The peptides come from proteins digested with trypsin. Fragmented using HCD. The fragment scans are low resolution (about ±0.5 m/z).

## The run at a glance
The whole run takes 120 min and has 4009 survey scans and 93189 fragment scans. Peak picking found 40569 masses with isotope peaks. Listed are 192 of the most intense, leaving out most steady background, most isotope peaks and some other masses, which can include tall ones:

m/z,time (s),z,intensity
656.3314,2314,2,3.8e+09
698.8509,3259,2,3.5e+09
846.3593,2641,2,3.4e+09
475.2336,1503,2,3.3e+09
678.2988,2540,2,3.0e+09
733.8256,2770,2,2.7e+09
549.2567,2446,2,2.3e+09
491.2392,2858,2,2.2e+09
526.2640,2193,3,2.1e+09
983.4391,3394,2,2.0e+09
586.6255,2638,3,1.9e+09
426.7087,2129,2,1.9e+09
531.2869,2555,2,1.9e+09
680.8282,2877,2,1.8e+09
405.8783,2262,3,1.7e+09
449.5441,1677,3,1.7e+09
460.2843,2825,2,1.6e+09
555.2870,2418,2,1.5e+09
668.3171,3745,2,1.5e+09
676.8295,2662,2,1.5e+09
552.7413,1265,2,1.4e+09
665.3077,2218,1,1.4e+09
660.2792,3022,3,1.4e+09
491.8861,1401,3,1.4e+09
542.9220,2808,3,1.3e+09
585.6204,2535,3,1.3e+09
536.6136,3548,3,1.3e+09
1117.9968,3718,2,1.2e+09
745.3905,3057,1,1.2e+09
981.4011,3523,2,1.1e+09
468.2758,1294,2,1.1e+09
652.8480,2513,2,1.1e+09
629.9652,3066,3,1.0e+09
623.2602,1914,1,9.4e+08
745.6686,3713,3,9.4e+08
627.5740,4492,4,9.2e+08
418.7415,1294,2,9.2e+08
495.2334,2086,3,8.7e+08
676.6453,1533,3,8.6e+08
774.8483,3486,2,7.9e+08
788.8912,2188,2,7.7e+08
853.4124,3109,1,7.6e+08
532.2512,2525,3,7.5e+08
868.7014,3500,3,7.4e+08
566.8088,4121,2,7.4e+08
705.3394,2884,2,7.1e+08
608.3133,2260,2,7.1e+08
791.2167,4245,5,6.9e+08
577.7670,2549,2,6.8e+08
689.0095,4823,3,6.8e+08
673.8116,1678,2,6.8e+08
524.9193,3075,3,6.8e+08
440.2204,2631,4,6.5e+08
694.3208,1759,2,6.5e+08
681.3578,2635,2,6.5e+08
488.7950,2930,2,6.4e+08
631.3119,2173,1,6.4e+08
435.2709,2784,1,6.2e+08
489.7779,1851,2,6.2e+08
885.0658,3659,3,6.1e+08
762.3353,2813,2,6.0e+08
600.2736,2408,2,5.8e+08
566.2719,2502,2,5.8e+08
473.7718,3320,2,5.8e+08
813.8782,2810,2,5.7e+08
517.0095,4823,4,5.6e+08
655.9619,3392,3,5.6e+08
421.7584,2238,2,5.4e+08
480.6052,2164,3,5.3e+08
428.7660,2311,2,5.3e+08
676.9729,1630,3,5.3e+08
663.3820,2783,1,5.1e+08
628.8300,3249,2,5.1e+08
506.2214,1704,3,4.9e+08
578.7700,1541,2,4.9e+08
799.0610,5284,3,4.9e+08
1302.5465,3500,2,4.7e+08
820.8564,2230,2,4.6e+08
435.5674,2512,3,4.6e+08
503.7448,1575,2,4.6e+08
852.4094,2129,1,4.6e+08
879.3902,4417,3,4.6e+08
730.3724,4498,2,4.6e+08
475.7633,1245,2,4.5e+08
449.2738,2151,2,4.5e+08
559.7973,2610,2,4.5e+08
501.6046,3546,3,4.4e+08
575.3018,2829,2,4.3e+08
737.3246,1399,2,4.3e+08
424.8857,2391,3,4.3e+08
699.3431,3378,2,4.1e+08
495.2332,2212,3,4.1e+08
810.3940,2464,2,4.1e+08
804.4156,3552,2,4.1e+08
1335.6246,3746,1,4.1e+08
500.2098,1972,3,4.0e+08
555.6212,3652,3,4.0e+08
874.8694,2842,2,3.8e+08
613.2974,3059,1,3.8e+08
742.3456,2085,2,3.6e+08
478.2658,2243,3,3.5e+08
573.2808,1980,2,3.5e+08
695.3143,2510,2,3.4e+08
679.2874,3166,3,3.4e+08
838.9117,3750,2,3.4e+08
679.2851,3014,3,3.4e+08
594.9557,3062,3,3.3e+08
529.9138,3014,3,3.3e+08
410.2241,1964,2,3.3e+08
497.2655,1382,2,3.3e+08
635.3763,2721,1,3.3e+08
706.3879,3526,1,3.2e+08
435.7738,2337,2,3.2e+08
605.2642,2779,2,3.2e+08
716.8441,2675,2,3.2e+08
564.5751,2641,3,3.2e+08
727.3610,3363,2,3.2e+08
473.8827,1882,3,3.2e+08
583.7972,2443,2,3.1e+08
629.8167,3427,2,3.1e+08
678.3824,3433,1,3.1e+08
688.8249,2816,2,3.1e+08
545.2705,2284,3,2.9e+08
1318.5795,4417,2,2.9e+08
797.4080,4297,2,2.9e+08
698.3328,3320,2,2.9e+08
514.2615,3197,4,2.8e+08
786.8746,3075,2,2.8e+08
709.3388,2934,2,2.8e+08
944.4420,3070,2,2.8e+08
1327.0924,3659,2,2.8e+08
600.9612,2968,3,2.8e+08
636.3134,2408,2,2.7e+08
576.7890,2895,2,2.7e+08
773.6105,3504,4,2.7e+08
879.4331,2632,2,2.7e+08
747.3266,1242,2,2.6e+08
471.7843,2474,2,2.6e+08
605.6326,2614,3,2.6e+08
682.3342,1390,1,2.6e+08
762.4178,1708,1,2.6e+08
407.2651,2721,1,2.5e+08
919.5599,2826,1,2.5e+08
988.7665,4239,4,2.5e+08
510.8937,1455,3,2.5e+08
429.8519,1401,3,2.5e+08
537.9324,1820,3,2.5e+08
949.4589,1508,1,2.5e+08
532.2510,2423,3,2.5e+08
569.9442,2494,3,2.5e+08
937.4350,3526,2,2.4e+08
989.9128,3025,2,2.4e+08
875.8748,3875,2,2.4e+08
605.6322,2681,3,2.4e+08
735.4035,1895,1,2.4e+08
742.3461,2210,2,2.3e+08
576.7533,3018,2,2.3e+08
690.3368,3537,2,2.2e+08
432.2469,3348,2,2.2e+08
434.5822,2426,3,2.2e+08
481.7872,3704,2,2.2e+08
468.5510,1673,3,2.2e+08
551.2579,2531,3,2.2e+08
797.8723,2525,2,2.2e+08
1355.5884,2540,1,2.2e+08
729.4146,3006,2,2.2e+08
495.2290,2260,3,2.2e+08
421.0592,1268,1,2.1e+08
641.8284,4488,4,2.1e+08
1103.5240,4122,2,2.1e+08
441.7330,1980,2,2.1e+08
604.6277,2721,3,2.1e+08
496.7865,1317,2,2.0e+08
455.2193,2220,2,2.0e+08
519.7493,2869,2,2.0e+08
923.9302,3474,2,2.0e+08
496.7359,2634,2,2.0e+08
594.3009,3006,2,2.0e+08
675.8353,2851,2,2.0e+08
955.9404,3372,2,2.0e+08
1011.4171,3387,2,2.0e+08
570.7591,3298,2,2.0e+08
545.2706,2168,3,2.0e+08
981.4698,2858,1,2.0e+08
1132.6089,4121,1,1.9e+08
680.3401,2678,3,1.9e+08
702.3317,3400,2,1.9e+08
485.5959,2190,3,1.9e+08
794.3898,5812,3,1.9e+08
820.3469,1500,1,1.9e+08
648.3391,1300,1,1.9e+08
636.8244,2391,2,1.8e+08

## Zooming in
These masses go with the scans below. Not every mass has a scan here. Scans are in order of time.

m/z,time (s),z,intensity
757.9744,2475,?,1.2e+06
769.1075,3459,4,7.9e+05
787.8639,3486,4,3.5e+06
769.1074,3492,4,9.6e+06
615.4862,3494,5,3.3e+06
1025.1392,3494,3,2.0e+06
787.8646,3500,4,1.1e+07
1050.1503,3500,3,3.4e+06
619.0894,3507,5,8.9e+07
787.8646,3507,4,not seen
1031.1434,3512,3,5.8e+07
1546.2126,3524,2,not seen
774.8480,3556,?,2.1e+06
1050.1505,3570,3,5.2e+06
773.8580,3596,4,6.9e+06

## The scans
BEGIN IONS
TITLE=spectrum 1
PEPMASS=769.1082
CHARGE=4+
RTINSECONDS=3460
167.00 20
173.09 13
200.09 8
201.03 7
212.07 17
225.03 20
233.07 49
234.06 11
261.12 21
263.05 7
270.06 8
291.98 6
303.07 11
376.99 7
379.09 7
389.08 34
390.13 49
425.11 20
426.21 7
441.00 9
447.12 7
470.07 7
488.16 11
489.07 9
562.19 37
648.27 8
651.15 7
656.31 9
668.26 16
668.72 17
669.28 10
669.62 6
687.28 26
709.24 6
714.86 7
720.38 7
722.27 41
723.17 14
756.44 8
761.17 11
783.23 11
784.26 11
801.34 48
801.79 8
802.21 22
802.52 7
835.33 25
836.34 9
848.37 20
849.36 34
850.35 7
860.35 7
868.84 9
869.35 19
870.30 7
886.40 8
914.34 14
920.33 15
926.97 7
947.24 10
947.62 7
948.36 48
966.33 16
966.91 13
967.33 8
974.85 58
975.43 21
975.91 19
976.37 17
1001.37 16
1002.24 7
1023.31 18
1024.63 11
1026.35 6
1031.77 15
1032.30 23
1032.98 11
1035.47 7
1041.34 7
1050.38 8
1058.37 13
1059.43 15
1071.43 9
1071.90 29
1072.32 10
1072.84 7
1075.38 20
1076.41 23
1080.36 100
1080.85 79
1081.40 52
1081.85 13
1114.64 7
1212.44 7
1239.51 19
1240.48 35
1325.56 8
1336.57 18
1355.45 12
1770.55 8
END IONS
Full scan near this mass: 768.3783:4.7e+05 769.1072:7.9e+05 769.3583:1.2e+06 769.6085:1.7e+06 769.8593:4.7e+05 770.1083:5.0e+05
Ion assignments: nothing assigned
Assignment: not identified

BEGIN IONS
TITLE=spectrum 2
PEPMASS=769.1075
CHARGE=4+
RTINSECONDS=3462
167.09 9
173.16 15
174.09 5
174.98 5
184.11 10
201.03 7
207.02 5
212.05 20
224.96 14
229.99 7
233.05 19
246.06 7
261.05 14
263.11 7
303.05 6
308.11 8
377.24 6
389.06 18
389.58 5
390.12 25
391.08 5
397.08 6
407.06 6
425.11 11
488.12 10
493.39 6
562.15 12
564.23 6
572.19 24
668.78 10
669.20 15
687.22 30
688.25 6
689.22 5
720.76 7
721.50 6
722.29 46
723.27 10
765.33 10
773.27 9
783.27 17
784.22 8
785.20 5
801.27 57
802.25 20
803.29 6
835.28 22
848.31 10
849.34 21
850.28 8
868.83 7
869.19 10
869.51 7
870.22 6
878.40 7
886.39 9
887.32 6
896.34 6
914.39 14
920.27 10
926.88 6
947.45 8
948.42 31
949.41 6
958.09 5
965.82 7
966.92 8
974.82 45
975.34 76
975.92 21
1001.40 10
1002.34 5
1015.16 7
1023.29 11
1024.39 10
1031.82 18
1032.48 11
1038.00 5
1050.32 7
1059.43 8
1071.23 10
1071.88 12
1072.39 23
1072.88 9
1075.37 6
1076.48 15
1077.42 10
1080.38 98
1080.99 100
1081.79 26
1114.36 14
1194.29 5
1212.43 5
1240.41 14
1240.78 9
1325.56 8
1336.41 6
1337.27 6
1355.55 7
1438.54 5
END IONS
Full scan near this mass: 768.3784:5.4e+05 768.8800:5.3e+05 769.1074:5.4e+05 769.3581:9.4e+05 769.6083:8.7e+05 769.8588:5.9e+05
Ion assignments:
- 174.98: y1
- 390.12: y3
- 562.15: y5
- 722.29: y6
- 835.28: y7
- 948.42: y8
- 1077.42: y9
- 1240.41: y10
- 1355.55: y11
- 869.19: y14++
- 975.34: y16++
- 1031.82: y17++
- 1080.99: y18++
- 1325.56: y22++
- 224.96: b2
- 425.11: b4
- 572.19: b5
- 687.22: b6
- 801.27: b7
- 914.39: b8
- 488.12: y4-NH3
- 1059.43: y9-H2O
- 965.82: y16-H2O++
- 207.02: b2-H2O
- 308.11: b3-H2O
- 407.06: b4-H2O
- 783.27: b7-H2O
- 896.34: b8-H2O
- 773.27: a7
- 886.39: a8
- 669.20: b6-H2O or b12++
- 391.08: y3 M+1
- 688.25: b6 M+1
- 723.27: y6 M+1
- 802.25: b7 M+1
- 949.41: y8 M+1
Assignment: HSTVFDNLPNPDD(-h2o)RKDYELLC(cam)GDNTR
Estimated confidence: uncertain
Alternative assignments: HSTVFDNLPNPD(-h2o)DRKDYELLC(cam)GDNTR, outside chance; HSTVFDNLPNPDDRKD(-h2o)YELLC(cam)GDNTR, outside chance
Same sequence; the site is what is uncertain.

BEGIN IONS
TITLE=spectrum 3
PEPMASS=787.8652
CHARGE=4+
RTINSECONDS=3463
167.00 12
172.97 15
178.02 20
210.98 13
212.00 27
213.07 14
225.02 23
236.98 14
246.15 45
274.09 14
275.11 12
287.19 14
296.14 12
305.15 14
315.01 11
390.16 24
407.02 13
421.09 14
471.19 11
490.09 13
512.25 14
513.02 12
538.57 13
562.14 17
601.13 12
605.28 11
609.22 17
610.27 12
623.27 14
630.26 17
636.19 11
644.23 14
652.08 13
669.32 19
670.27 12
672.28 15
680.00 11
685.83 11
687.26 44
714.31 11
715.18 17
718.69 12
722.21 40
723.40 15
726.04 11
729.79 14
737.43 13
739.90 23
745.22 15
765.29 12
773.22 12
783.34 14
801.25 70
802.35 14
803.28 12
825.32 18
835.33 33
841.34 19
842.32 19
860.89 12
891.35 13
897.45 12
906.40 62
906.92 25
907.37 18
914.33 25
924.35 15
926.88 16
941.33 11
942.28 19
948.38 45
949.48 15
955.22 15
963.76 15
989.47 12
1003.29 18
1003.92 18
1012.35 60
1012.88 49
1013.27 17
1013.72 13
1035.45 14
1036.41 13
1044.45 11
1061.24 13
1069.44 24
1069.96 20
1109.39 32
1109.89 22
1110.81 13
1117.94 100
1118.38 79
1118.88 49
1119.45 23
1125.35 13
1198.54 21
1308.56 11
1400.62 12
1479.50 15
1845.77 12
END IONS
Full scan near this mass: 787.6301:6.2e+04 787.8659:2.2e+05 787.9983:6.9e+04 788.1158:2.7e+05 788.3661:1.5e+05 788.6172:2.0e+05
Ion assignments:
- 390.16: y3
- 562.14: y5
- 722.21: y6
- 835.33: y7
- 948.38: y8
- 906.40: y14++
- 963.76: y15++
- 1012.35: y16++
- 1069.44: y17++
- 1117.94: y18++
- 225.02: b2
- 687.26: b6
- 801.25: b7
- 914.33: b8
- 1109.39: y18-H2O++ or y18-NH3++
- 723.40: y6 M+1
- 802.35: b7 M+1
- 949.48: y8 M+1
Assignment: HSTVFDNLPNPDDRKD(cam)YELLC(cam)GDNTR
Estimated confidence: outside chance
Alternative assignments: HSTVFDNLPNPDD(cam)RKDYELLC(cam)GDNTR, outside chance; HSTVFDNLPNPDDRK(cam)DYELLC(cam)GDNTR, outside chance; HSTVFDNLPNPDDRKDYE(cam)LLC(cam)GDNTR, outside chance
Same sequence; the site is what is uncertain.

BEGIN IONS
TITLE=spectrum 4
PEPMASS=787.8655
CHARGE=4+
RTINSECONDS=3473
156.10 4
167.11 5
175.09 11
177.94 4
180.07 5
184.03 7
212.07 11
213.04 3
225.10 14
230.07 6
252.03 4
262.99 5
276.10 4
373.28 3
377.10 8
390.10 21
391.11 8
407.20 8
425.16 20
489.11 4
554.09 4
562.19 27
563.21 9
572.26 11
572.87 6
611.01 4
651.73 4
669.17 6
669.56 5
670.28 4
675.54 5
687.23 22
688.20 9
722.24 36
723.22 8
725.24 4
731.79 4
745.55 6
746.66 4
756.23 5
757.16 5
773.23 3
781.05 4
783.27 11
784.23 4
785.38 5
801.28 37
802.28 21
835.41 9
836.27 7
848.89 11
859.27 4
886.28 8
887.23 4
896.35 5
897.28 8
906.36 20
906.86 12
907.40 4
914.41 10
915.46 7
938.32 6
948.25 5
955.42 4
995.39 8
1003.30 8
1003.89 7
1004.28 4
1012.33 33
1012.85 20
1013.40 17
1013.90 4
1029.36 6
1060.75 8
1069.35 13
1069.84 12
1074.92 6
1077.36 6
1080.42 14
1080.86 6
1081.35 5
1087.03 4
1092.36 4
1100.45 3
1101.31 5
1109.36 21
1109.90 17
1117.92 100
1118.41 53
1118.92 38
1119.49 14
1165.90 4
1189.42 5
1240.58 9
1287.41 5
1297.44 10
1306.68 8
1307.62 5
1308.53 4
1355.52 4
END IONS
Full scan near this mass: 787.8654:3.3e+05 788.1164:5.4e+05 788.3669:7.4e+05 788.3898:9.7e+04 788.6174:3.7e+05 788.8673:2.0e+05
Ion assignments:
- 175.09: y1
- 276.10: y2
- 390.10: y3
- 562.19: y5
- 722.24: y6
- 835.41: y7
- 1077.36: y9
- 1240.58: y10
- 1355.52: y11
- 848.89: y13++
- 906.36: y14++
- 1012.33: y16++
- 1069.35: y17++
- 1117.92: y18++
- 225.10: b2
- 425.16: b4
- 572.26: b5
- 687.23: b6
- 801.28: b7
- 914.41: b8
- 407.20: b4-H2O
- 896.35: b8-H2O
- 391.11: y3 M+1
- 688.20: b6 M+1
- 723.22: y6 M+1
- 802.28: b7 M+1
- 915.46: b8 M+1
Assignment: HSTVFDNLPNPDDRK(cam)DYELLC(cam)GDNTR
Estimated confidence: outside chance
Alternative assignments: HSTVFDNLPNPDDRKD(cam)YELLC(cam)GDNTR, outside chance; HSTVFDNLPNPDD(cam)RKDYELLC(cam)GDNTR, outside chance
Same sequence; the site is what is uncertain.

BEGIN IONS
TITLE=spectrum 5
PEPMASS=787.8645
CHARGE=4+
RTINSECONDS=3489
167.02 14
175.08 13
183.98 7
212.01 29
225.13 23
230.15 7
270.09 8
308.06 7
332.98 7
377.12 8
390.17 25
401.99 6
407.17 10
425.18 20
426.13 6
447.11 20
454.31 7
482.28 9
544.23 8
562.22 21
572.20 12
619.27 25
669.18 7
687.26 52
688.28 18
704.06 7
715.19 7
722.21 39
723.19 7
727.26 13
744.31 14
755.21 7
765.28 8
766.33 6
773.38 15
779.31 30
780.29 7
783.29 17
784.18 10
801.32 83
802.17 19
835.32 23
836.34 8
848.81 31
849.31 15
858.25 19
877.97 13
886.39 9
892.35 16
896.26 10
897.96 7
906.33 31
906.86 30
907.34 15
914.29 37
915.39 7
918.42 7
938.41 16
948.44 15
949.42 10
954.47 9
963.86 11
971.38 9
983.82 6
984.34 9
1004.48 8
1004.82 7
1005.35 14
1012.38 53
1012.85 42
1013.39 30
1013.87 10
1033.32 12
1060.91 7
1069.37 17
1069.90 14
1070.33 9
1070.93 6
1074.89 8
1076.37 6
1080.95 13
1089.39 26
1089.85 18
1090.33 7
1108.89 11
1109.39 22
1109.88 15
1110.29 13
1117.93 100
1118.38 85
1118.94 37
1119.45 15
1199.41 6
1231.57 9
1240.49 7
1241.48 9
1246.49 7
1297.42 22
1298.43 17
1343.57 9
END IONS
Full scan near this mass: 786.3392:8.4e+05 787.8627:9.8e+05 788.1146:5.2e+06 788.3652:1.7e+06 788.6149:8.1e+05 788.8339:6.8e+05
Ion assignments: nothing assigned
Assignment: no reliable match

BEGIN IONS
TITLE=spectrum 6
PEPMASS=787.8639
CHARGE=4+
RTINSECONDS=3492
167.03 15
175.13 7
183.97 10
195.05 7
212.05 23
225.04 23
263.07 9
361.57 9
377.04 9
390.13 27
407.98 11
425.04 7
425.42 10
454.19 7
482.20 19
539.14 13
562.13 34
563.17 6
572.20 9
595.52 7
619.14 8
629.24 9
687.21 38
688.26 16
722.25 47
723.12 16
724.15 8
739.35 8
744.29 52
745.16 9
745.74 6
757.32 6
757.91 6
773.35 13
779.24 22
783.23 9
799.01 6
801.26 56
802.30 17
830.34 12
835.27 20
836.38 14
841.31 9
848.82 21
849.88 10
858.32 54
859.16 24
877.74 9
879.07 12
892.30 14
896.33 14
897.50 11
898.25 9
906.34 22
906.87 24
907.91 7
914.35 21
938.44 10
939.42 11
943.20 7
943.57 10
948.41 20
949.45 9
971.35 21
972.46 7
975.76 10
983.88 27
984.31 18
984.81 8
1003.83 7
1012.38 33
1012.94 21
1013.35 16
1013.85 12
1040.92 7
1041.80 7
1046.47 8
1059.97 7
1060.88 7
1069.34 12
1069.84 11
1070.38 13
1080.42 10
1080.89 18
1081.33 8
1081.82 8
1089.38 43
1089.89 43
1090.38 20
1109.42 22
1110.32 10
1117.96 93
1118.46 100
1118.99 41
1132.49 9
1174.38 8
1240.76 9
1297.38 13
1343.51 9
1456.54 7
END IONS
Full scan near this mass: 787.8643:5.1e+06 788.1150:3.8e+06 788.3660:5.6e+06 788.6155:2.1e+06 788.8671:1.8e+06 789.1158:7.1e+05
Ion assignments:
- 175.13: y1
- 390.13: y3
- 562.13: y5
- 722.25: y6
- 361.57: y6++
- 835.27: y7
- 948.41: y8
- 539.14: y9++
- 848.82: y13++
- 906.87: y14++
- 1012.38: y16++
- 1069.34: y17++
- 1118.46: y18++
- 745.74: y18+++
- 1174.38: y19++
- 225.04: b2
- 425.04: b4
- 572.20: b5
- 687.21: b6
- 801.26: b7
- 914.35: b8
- 896.33: b8-H2O
- 688.26: b6 M+1
- 723.12: y6 M+1
- 802.30: b7 M+1
- 949.45: y8 M+1
Assignment: HSTVFDNLPNPDDRKD(cam)YELLC(cam)GDNTR
Estimated confidence: outside chance
Alternative assignments: HSTVFDNLPNPDDRKDYE(cam)LLC(cam)GDNTR, outside chance; HSTVFDNLPNPDDRK(cam)DYELLC(cam)GDNTR, outside chance
Same sequence; the site is what is uncertain.

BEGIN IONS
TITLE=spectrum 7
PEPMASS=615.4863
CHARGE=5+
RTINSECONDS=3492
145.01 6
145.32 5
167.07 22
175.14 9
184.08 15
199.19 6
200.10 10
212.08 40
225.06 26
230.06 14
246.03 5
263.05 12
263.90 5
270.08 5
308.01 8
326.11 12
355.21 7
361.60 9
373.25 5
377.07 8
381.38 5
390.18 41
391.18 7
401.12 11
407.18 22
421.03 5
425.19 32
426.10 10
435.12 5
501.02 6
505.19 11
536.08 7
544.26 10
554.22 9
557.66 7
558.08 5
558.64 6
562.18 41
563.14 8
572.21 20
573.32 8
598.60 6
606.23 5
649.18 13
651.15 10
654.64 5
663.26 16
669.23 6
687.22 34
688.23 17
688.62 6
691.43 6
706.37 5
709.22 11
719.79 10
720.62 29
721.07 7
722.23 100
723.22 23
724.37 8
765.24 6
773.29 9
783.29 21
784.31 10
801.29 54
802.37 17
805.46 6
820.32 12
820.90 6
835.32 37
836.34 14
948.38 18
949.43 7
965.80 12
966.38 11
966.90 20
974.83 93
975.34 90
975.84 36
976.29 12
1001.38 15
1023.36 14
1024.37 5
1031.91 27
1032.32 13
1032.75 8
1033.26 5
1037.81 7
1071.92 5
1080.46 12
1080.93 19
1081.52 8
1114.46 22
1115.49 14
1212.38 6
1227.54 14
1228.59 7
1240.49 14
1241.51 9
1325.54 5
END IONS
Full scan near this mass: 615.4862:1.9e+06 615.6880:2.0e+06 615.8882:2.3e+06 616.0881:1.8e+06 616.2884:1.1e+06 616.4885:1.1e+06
Ion assignments:
- 175.14: y1
- 390.18: y3
- 505.19: y4
- 562.18: y5
- 722.23: y6
- 361.60: y6++
- 835.32: y7
- 948.38: y8
- 1240.49: y10
- 820.32: y13++
- 974.83: y16++
- 1031.91: y17++
- 1080.93: y18++
- 720.62: y18+++
- 225.06: b2
- 326.11: b3
- 425.19: b4
- 572.21: b5
- 687.22: b6
- 801.29: b7
- 401.12: b7++
- 308.01: b3-H2O
- 407.18: b4-H2O
- 554.22: b5-H2O
- 669.23: b6-H2O
- 783.29: b7-H2O
- 773.29: a7
- 544.26: a5 or y5-H2O
- 391.18: y3 M+1
- 426.10: b4 M+1
- 563.14: y5 M+1
- 573.32: b5 M+1
- 688.23: b6 M+1
- 723.22: y6 M+1
- 802.37: b7 M+1
- 836.34: y7 M+1
- 949.43: y8 M+1
- 1241.51: y10 M+1
Assignment: HSTVFDNLPNPD(-h2o)DRKDYELLC(cam)GDNTR
Estimated confidence: uncertain
Alternative assignments: HSTVFDNLPNPDD(-h2o)RKDYELLC(cam)GDNTR, outside chance; HSTVFDNLPNPDDRKD(-h2o)YELLC(cam)GDNTR, outside chance
Same sequence; the site is what is uncertain.

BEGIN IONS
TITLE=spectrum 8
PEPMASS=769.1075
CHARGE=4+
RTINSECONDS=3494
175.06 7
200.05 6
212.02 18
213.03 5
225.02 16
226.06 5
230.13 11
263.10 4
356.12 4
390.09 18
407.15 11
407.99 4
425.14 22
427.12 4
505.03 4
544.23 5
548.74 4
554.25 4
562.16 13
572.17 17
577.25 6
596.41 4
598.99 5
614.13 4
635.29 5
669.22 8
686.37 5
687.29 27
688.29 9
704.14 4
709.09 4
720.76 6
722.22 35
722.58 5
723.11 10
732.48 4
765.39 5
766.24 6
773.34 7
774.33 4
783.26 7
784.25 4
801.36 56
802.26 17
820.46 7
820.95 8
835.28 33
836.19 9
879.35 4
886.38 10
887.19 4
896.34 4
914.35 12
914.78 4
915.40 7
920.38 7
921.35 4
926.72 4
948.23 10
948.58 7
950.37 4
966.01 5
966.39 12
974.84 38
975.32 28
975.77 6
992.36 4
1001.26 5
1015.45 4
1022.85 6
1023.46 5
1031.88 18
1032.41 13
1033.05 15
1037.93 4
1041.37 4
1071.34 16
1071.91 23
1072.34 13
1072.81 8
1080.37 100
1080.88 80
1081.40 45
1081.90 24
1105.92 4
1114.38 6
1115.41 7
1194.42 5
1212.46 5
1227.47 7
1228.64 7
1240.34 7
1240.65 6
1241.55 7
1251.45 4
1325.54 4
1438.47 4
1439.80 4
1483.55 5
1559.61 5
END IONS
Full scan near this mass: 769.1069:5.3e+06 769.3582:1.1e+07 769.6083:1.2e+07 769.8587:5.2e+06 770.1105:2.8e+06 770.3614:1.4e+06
Ion assignments:
- 175.06: y1
- 390.09: y3
- 562.16: y5
- 722.22: y6
- 835.28: y7
- 1483.55: y12
- 820.46: y13++
- 974.84: y16++
- 1031.88: y17++
- 1080.37: y18++
- 1251.45: y21++
- 225.02: b2
- 425.14: b4
- 572.17: b5
- 687.29: b6
- 801.36: b7
- 914.35: b8
- 1071.34: y18-H2O++
- 407.15: b4-H2O
- 554.25: b5-H2O
- 669.22: b6-H2O
- 783.26: b7-H2O
- 896.34: b8-H2O
- 886.38: a8
- 966.39: y16-NH3++ or y16-H2O++
- 407.99: b4-H2O M+1
- 688.29: b6 M+1
- 802.26: b7 M+1
- 836.19: y7 M+1
Assignment: HSTVFDNLPNPD(-h2o)DRKDYELLC(cam)GDNTR
Estimated confidence: uncertain
Alternative assignments: HSTVFDNLPNPDD(-h2o)RKDYELLC(cam)GDNTR, outside chance
Same sequence; the site is what is uncertain.

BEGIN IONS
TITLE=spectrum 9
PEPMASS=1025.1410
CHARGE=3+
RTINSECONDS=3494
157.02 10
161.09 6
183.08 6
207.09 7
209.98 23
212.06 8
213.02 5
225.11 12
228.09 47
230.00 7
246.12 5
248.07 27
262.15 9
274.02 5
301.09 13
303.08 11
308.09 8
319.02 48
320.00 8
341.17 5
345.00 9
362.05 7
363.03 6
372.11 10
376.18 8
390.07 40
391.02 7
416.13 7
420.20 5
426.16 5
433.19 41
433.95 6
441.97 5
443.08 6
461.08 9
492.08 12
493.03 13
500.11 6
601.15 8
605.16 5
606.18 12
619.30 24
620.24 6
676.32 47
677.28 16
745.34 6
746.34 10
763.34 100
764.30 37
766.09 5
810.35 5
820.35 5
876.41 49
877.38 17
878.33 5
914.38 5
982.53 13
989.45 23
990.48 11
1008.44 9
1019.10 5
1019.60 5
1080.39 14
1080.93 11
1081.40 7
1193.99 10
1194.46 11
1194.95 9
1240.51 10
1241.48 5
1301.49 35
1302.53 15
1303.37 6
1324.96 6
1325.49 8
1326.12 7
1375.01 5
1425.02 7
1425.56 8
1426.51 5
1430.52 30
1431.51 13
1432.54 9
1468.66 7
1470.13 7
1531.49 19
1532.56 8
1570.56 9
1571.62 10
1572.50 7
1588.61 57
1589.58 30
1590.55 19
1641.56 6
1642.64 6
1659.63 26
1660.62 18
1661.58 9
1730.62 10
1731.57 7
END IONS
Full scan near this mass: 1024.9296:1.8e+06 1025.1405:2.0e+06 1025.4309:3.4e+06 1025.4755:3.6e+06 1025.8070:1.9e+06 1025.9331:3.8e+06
Ion assignments:
- 390.07: y3
- 1240.51: y10
- 820.35: y13++
- 1080.39: y18++
- 1193.99: y20++
- 1324.96: y22++
- 1425.02: y24++
- 1468.66: y25++
- 225.11: b2
- 914.38: b8
- 157.02: y1-H2O
- 372.11: y3-H2O
- 207.09: b2-H2O
- 308.09: b3-H2O
- 1301.49: b12-H2O
- 391.02: y3 M+1
- 1241.48: y10 M+1
- 1302.53: b12-H2O M+1
Assignment: HSTVFDNLPNPD(-h2o)DRKDYELLC(cam)GDNTR
Estimated confidence: outside chance
Alternative assignments: none

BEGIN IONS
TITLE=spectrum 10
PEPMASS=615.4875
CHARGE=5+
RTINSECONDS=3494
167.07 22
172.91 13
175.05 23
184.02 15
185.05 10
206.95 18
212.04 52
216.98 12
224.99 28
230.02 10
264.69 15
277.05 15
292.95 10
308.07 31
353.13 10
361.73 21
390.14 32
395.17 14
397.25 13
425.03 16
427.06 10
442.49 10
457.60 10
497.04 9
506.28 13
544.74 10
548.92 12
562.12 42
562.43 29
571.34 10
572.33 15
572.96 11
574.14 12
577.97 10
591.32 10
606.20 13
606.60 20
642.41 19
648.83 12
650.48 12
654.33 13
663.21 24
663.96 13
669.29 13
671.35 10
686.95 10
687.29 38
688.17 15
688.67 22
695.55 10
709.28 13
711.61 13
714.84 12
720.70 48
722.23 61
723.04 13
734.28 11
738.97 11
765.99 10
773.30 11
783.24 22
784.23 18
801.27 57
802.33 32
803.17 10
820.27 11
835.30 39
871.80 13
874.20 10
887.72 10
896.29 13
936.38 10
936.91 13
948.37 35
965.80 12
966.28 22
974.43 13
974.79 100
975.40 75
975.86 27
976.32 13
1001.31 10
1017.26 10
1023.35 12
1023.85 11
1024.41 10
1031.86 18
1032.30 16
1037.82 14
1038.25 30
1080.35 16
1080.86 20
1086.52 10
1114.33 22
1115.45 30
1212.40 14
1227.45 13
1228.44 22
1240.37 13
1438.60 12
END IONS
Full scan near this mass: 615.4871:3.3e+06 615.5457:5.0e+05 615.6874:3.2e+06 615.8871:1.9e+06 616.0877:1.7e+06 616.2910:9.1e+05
Ion assignments:
- 175.05: y1
- 390.14: y3
- 562.12: y5
- 722.23: y6
- 361.73: y6++
- 835.30: y7
- 948.37: y8
- 1240.37: y10
- 820.27: y13++
- 974.79: y16++
- 1031.86: y17++
- 1080.35: y18++
- 720.70: y18+++
- 224.99: b2
- 687.29: b6
- 801.27: b7
- 506.28: b9++
- 308.07: b3-H2O
- 783.24: b7-H2O
- 773.30: a7
- 688.17: b6 M+1
- 723.04: y6 M+1
- 802.33: b7 M+1
Assignment: HSTVFDNLPNPD(-h2o)DRKDYELLC(cam)GDNTR
Estimated confidence: favoured
Alternative assignments: HSTVFDNLPNPDD(-h2o)RKDYELLC(cam)GDNTR, outside chance
Same sequence; the site is what is uncertain.

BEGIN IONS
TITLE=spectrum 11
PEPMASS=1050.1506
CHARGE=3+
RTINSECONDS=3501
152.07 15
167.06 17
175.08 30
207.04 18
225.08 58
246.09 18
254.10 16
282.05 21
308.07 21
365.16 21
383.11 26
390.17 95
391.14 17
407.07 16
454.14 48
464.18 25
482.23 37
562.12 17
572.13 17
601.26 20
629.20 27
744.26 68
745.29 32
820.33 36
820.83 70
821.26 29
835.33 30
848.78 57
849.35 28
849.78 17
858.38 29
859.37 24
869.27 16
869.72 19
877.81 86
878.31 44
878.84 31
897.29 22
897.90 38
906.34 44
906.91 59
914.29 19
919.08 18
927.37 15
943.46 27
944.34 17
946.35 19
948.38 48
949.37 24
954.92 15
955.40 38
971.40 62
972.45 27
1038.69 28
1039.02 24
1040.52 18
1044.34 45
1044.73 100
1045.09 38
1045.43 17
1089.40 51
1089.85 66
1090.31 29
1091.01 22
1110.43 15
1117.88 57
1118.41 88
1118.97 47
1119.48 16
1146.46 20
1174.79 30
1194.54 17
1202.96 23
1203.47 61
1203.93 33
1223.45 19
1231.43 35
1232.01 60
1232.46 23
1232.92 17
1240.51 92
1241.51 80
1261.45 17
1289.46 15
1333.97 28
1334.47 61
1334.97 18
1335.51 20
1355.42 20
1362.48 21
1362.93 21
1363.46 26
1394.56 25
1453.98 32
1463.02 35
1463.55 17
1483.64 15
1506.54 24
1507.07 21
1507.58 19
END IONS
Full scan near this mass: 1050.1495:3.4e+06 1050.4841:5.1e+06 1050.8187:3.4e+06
Ion assignments:
- 175.08: y1
- 390.17: y3
- 562.12: y5
- 835.33: y7
- 948.38: y8
- 1240.51: y10
- 1355.42: y11
- 1483.64: y12
- 820.83: y13++
- 877.81: y14++
- 1089.85: y18++
- 1146.46: y19++
- 1203.47: y20++
- 1334.47: y22++
- 282.05: b2
- 383.11: b3
- 482.23: b4
- 629.20: b5
- 744.26: b6
- 858.38: b7
- 971.40: b8
- 1394.56: b12
- 897.90: b15++
- 955.40: b16++
- 1223.45: y10-NH3
- 365.16: b3-H2O
- 464.18: b4-H2O
- 1261.45: b11-H2O
- 167.06: a1
- 254.10: a2
- 601.26: a5
- 943.46: a8
- 1044.34: precursor-H2O+++
- 391.14: y3 M+1
- 745.29: b6 M+1
- 949.37: y8 M+1
- 972.45: b8 M+1
- 1241.51: y10 M+1
Assignment: H(cam)STVFDNLPNPDDRKDYELLC(cam)GDNTR
Estimated confidence: outside chance
Alternative assignments: (cam)-HSTVFDNLPNPDDRKDYELLC(cam)GDNTR, outside chance
Same sequence; the site is what is uncertain.

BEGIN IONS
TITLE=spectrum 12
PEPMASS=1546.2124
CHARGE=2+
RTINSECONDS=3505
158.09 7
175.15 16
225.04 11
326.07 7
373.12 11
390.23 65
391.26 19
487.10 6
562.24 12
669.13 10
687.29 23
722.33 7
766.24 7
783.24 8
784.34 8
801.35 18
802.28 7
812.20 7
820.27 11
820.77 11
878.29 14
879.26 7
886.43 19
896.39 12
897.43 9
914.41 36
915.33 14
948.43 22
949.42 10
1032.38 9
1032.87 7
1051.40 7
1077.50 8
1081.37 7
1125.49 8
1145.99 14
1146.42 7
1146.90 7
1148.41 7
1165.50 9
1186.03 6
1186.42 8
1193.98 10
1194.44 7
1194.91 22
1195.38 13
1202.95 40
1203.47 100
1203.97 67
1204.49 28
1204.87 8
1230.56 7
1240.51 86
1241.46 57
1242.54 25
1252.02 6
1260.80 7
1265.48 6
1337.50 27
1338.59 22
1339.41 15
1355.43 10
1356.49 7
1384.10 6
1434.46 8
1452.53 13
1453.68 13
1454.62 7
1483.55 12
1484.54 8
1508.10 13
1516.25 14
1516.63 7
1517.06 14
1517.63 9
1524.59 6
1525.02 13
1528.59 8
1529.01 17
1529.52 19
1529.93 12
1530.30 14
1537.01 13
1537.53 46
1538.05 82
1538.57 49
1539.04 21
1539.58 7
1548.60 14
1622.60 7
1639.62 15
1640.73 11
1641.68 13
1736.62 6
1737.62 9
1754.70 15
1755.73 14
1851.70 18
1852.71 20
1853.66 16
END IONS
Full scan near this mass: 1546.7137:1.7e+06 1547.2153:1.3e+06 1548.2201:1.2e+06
Ion assignments:
- 175.15: y1
- 390.23: y3
- 562.24: y5
- 722.33: y6
- 948.43: y8
- 1077.50: y9
- 1240.51: y10
- 1355.43: y11
- 1483.55: y12
- 1639.62: y13
- 820.27: y13++
- 1754.70: y14
- 1145.99: y19++
- 1203.47: y20++
- 1260.80: y21++
- 1384.10: y23++
- 225.04: b2
- 326.07: b3
- 687.29: b6
- 801.35: b7
- 914.41: b8
- 1125.49: b10
- 1337.50: b12
- 1452.53: b13
- 1265.48: b21++
- 158.09: y1-NH3
- 373.12: y3-NH3
- 487.10: y4-H2O
- 783.24: b7-H2O
- 896.39: b8-H2O
- 886.43: a8
- 1537.53: precursor-H2O++
- 1538.05: precursor-NH3++
- 391.26: y3 M+1
- 802.28: b7 M+1
- 915.33: b8 M+1
- 949.42: y8 M+1
- 1241.46: y10 M+1
- 1338.59: b12 M+1
- 1356.49: y11 M+1
- 1453.68: b13 M+1
- 1484.54: y12 M+1
- 1640.73: y13 M+1
- 1755.73: y14 M+1
Assignment: HSTVFDNLPNPDDRKDYELLC(cam)GDNTR
Estimated confidence: secure
Alternative assignments: none

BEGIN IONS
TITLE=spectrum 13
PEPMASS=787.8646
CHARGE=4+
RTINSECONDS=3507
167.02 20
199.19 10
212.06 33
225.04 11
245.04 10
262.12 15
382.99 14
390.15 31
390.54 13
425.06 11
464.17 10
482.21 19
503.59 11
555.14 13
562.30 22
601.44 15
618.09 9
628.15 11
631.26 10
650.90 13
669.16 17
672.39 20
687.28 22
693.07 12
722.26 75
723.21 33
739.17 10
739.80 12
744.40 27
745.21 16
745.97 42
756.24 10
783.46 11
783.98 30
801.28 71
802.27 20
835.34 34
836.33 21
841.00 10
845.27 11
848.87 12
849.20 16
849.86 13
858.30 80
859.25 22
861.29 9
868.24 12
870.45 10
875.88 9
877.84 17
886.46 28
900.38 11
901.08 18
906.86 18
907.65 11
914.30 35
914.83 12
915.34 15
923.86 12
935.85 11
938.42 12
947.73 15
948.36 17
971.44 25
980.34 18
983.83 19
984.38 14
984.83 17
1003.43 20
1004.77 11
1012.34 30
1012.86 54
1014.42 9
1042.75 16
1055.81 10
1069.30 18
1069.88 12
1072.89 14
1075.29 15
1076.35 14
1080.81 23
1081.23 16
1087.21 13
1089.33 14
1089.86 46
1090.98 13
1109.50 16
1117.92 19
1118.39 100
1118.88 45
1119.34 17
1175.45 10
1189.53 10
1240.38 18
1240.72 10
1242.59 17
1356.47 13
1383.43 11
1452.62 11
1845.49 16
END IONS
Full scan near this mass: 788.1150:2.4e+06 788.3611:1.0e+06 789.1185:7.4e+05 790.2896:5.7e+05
Ion assignments: nothing assigned
Assignment: unidentified

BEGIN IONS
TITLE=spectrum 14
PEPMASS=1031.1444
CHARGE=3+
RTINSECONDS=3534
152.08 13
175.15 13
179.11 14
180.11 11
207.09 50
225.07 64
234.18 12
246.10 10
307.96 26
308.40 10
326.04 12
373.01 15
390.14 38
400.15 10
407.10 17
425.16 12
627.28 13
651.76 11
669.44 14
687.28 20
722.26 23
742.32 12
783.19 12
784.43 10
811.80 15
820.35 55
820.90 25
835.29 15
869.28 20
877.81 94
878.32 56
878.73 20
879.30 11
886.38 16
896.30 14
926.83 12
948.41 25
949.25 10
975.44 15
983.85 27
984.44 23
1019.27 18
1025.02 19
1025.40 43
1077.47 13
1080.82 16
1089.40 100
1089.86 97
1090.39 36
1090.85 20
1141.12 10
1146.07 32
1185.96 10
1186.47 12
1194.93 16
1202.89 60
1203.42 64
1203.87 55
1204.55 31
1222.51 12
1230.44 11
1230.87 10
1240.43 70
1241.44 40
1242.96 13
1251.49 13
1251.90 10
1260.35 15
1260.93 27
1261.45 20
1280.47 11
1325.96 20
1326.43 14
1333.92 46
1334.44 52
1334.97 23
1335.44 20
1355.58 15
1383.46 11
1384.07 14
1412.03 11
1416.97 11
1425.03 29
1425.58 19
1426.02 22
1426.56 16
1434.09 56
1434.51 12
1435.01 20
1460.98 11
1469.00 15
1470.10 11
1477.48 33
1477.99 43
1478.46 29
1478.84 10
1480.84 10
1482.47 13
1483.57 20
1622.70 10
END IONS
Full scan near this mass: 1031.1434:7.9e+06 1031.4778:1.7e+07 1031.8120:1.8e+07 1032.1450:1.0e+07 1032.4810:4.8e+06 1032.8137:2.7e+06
Same neutral mass as scan 12, in a different charge state and at about the same time. Recurring here: scan 12's y10, y11, y12, y13++, y19++, y20++, y21++ and y23++.
Ion assignments:
- 175.15: y1
- 390.14: y3
- 722.26: y6
- 835.29: y7
- 948.41: y8
- 1077.47: y9
- 1240.43: y10
- 1355.58: y11
- 1483.57: y12
- 742.32: y12++
- 820.35: y13++
- 877.81: y14++
- 983.85: y16++
- 1089.40: y18++
- 1146.07: y19++
- 1203.42: y20++
- 1260.93: y21++
- 1334.44: y22++
- 1384.07: y23++
- 1434.09: y24++
- 1477.99: y25++
- 225.07: b2
- 326.04: b3
- 425.16: b4
- 687.28: b6
- 1222.51: b11
- 1185.96: b20++
- 207.09: b2-H2O
- 407.10: b4-H2O
- 783.19: b7-H2O
- 896.30: b8-H2O
- 1025.40: precursor-H2O+++
- 949.25: y8 M+1
- 1241.44: y10 M+1
Assignment: HSTVFDNLPNPDDRKDYELLC(cam)GDNTR
Estimated confidence: secure
Alternative assignments: none

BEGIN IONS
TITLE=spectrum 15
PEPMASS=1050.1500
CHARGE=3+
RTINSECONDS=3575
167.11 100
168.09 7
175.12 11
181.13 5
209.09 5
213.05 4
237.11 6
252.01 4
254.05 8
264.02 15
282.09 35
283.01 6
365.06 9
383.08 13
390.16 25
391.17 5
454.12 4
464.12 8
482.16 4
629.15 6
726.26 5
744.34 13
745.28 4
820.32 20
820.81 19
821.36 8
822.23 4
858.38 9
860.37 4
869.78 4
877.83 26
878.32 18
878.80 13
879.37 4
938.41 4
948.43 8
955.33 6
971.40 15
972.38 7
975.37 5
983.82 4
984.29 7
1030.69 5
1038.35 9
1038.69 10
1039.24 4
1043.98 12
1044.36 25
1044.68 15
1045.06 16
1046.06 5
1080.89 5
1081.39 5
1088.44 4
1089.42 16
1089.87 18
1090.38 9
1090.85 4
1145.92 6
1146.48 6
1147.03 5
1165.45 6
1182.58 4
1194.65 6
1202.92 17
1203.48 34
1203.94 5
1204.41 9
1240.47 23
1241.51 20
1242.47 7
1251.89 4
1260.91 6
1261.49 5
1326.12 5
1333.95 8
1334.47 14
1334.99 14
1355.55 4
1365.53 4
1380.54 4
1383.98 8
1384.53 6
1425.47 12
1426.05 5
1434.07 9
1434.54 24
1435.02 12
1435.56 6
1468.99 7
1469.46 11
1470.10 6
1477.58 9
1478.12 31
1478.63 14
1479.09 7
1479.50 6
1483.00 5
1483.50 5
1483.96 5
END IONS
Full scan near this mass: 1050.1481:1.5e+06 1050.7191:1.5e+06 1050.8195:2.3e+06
Against scan 14, the neutral mass is about 57.02 Da heavier. Shared peaks include that scan's y16++, y18++, y19++, y20++, y22++, y23++, y24++ and y25++. Shifted by that mass: that scan's b2 to 282.09, b3 to 383.08, b4 to 482.16, b6 to 744.34.
Ion assignments:
- 175.12: y1
- 390.16: y3
- 948.43: y8
- 1240.47: y10
- 1355.55: y11
- 820.32: y13++
- 877.83: y14++
- 983.82: y16++
- 1089.87: y18++
- 1145.92: y19++
- 1203.48: y20++
- 1334.47: y22++
- 1383.98: y23++
- 1434.54: y24++
- 1478.12: y25++
- 282.09: b2
- 383.08: b3
- 482.16: b4
- 744.34: b6
- 858.38: b7
- 971.40: b8
- 1182.58: b10
- 264.02: b2-H2O
- 365.06: b3-H2O
- 464.12: b4-H2O
- 726.26: b6-H2O
- 1165.45: b10-NH3
- 1478.63: b25-H2O++
- 167.11: a1
- 254.05: a2
- 1044.36: precursor-H2O+++
- 391.17: y3 M+1
- 745.28: b6 M+1
- 972.38: b8 M+1
- 1241.51: y10 M+1
Assignment: (cam)-HSTVFDNLPNPDDRKDYELLC(cam)GDNTR
Estimated confidence: uncertain
Alternative assignments: H(cam)STVFDNLPNPDDRKDYELLC(cam)GDNTR, outside chance
Same sequence; the site is what is uncertain.

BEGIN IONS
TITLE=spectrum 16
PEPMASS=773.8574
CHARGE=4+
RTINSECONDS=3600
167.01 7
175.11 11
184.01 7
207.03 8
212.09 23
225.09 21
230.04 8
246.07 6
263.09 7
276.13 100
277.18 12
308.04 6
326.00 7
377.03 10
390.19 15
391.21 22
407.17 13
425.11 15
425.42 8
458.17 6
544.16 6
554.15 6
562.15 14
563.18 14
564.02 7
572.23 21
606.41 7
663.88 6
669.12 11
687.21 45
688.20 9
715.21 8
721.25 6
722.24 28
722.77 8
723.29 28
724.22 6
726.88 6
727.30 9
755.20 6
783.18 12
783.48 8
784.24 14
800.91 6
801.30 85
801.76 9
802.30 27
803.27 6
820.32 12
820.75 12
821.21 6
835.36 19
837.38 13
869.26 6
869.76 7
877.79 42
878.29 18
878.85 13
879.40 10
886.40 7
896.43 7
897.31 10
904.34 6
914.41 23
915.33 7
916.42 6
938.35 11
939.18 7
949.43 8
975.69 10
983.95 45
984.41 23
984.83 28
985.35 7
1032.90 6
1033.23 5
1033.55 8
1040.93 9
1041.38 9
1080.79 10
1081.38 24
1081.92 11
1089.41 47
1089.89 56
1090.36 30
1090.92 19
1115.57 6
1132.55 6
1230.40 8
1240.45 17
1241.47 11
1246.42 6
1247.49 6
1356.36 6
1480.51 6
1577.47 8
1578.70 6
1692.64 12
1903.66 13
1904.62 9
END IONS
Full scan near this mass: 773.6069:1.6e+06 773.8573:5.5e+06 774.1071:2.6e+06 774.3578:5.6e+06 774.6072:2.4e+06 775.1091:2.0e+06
Relative to scan 14, this peptide measures about 0.99 Da heavier. The peaks in common include that scan's y3, y6, y7, y10, y13++, y14++, y16++ and y18++.
Ion assignments:
- 175.11: y1
- 276.13: y2
- 390.19: y3
- 562.15: y5
- 722.24: y6
- 835.36: y7
- 1240.45: y10
- 820.32: y13++
- 877.79: y14++
- 983.95: y16++
- 1041.38: y17++
- 1089.89: y18++
- 225.09: b2
- 326.00: b3
- 425.11: b4
- 572.23: b5
- 687.21: b6
- 801.30: b7
- 914.41: b8
- 207.03: b2-H2O
- 308.04: b3-H2O
- 407.17: b4-H2O
- 554.15: b5-H2O
- 784.24: b7-NH3
- 896.43: b8-H2O
- 897.31: b8-NH3
- 886.40: a8
- 727.30: b13++ or y18+++
- 688.20: b6 M+1
- 915.33: b8 M+1
- 1241.47: y10 M+1
Assignment: HSTVFDNLPN(deam)PDDRKDYELLC(cam)GDNTR
Estimated confidence: favoured
Alternative assignments: HSTVFDNLPNPDDRKDYELLC(cam)GDNTR as its M+1 isotope, outside chance

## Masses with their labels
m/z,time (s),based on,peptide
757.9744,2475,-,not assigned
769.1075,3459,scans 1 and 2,HSTVFDNLPNPDD(-h2o)RKDYELLC(cam)GDNTR (site uncertain)
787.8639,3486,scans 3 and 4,HSTVFDNLPNPDDRK(cam)DYELLC(cam)GDNTR (only a guess)
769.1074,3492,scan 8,HSTVFDNLPNPD(-h2o)DRKDYELLC(cam)GDNTR (site uncertain)
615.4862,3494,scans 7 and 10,HSTVFDNLPNPD(-h2o)DRKDYELLC(cam)GDNTR (site uncertain)
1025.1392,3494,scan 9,HSTVFDNLPNPD(-h2o)DRKDYELLC(cam)GDNTR (only a guess)
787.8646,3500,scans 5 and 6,HSTVFDNLPNPDDRKD(cam)YELLC(cam)GDNTR (only a guess)
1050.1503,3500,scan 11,H(cam)STVFDNLPNPDDRKDYELLC(cam)GDNTR (only a guess)
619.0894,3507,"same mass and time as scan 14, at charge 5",HSTVFDNLPNPDDRKDYELLC(cam)GDNTR
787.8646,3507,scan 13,not assigned
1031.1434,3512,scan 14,HSTVFDNLPNPDDRKDYELLC(cam)GDNTR
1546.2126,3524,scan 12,HSTVFDNLPNPDDRKDYELLC(cam)GDNTR
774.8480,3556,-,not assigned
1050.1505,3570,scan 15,(cam)-HSTVFDNLPNPDDRKDYELLC(cam)GDNTR (site uncertain)
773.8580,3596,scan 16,HSTVFDNLPN(deam)PDDRKDYELLC(cam)GDNTR (modification uncertain)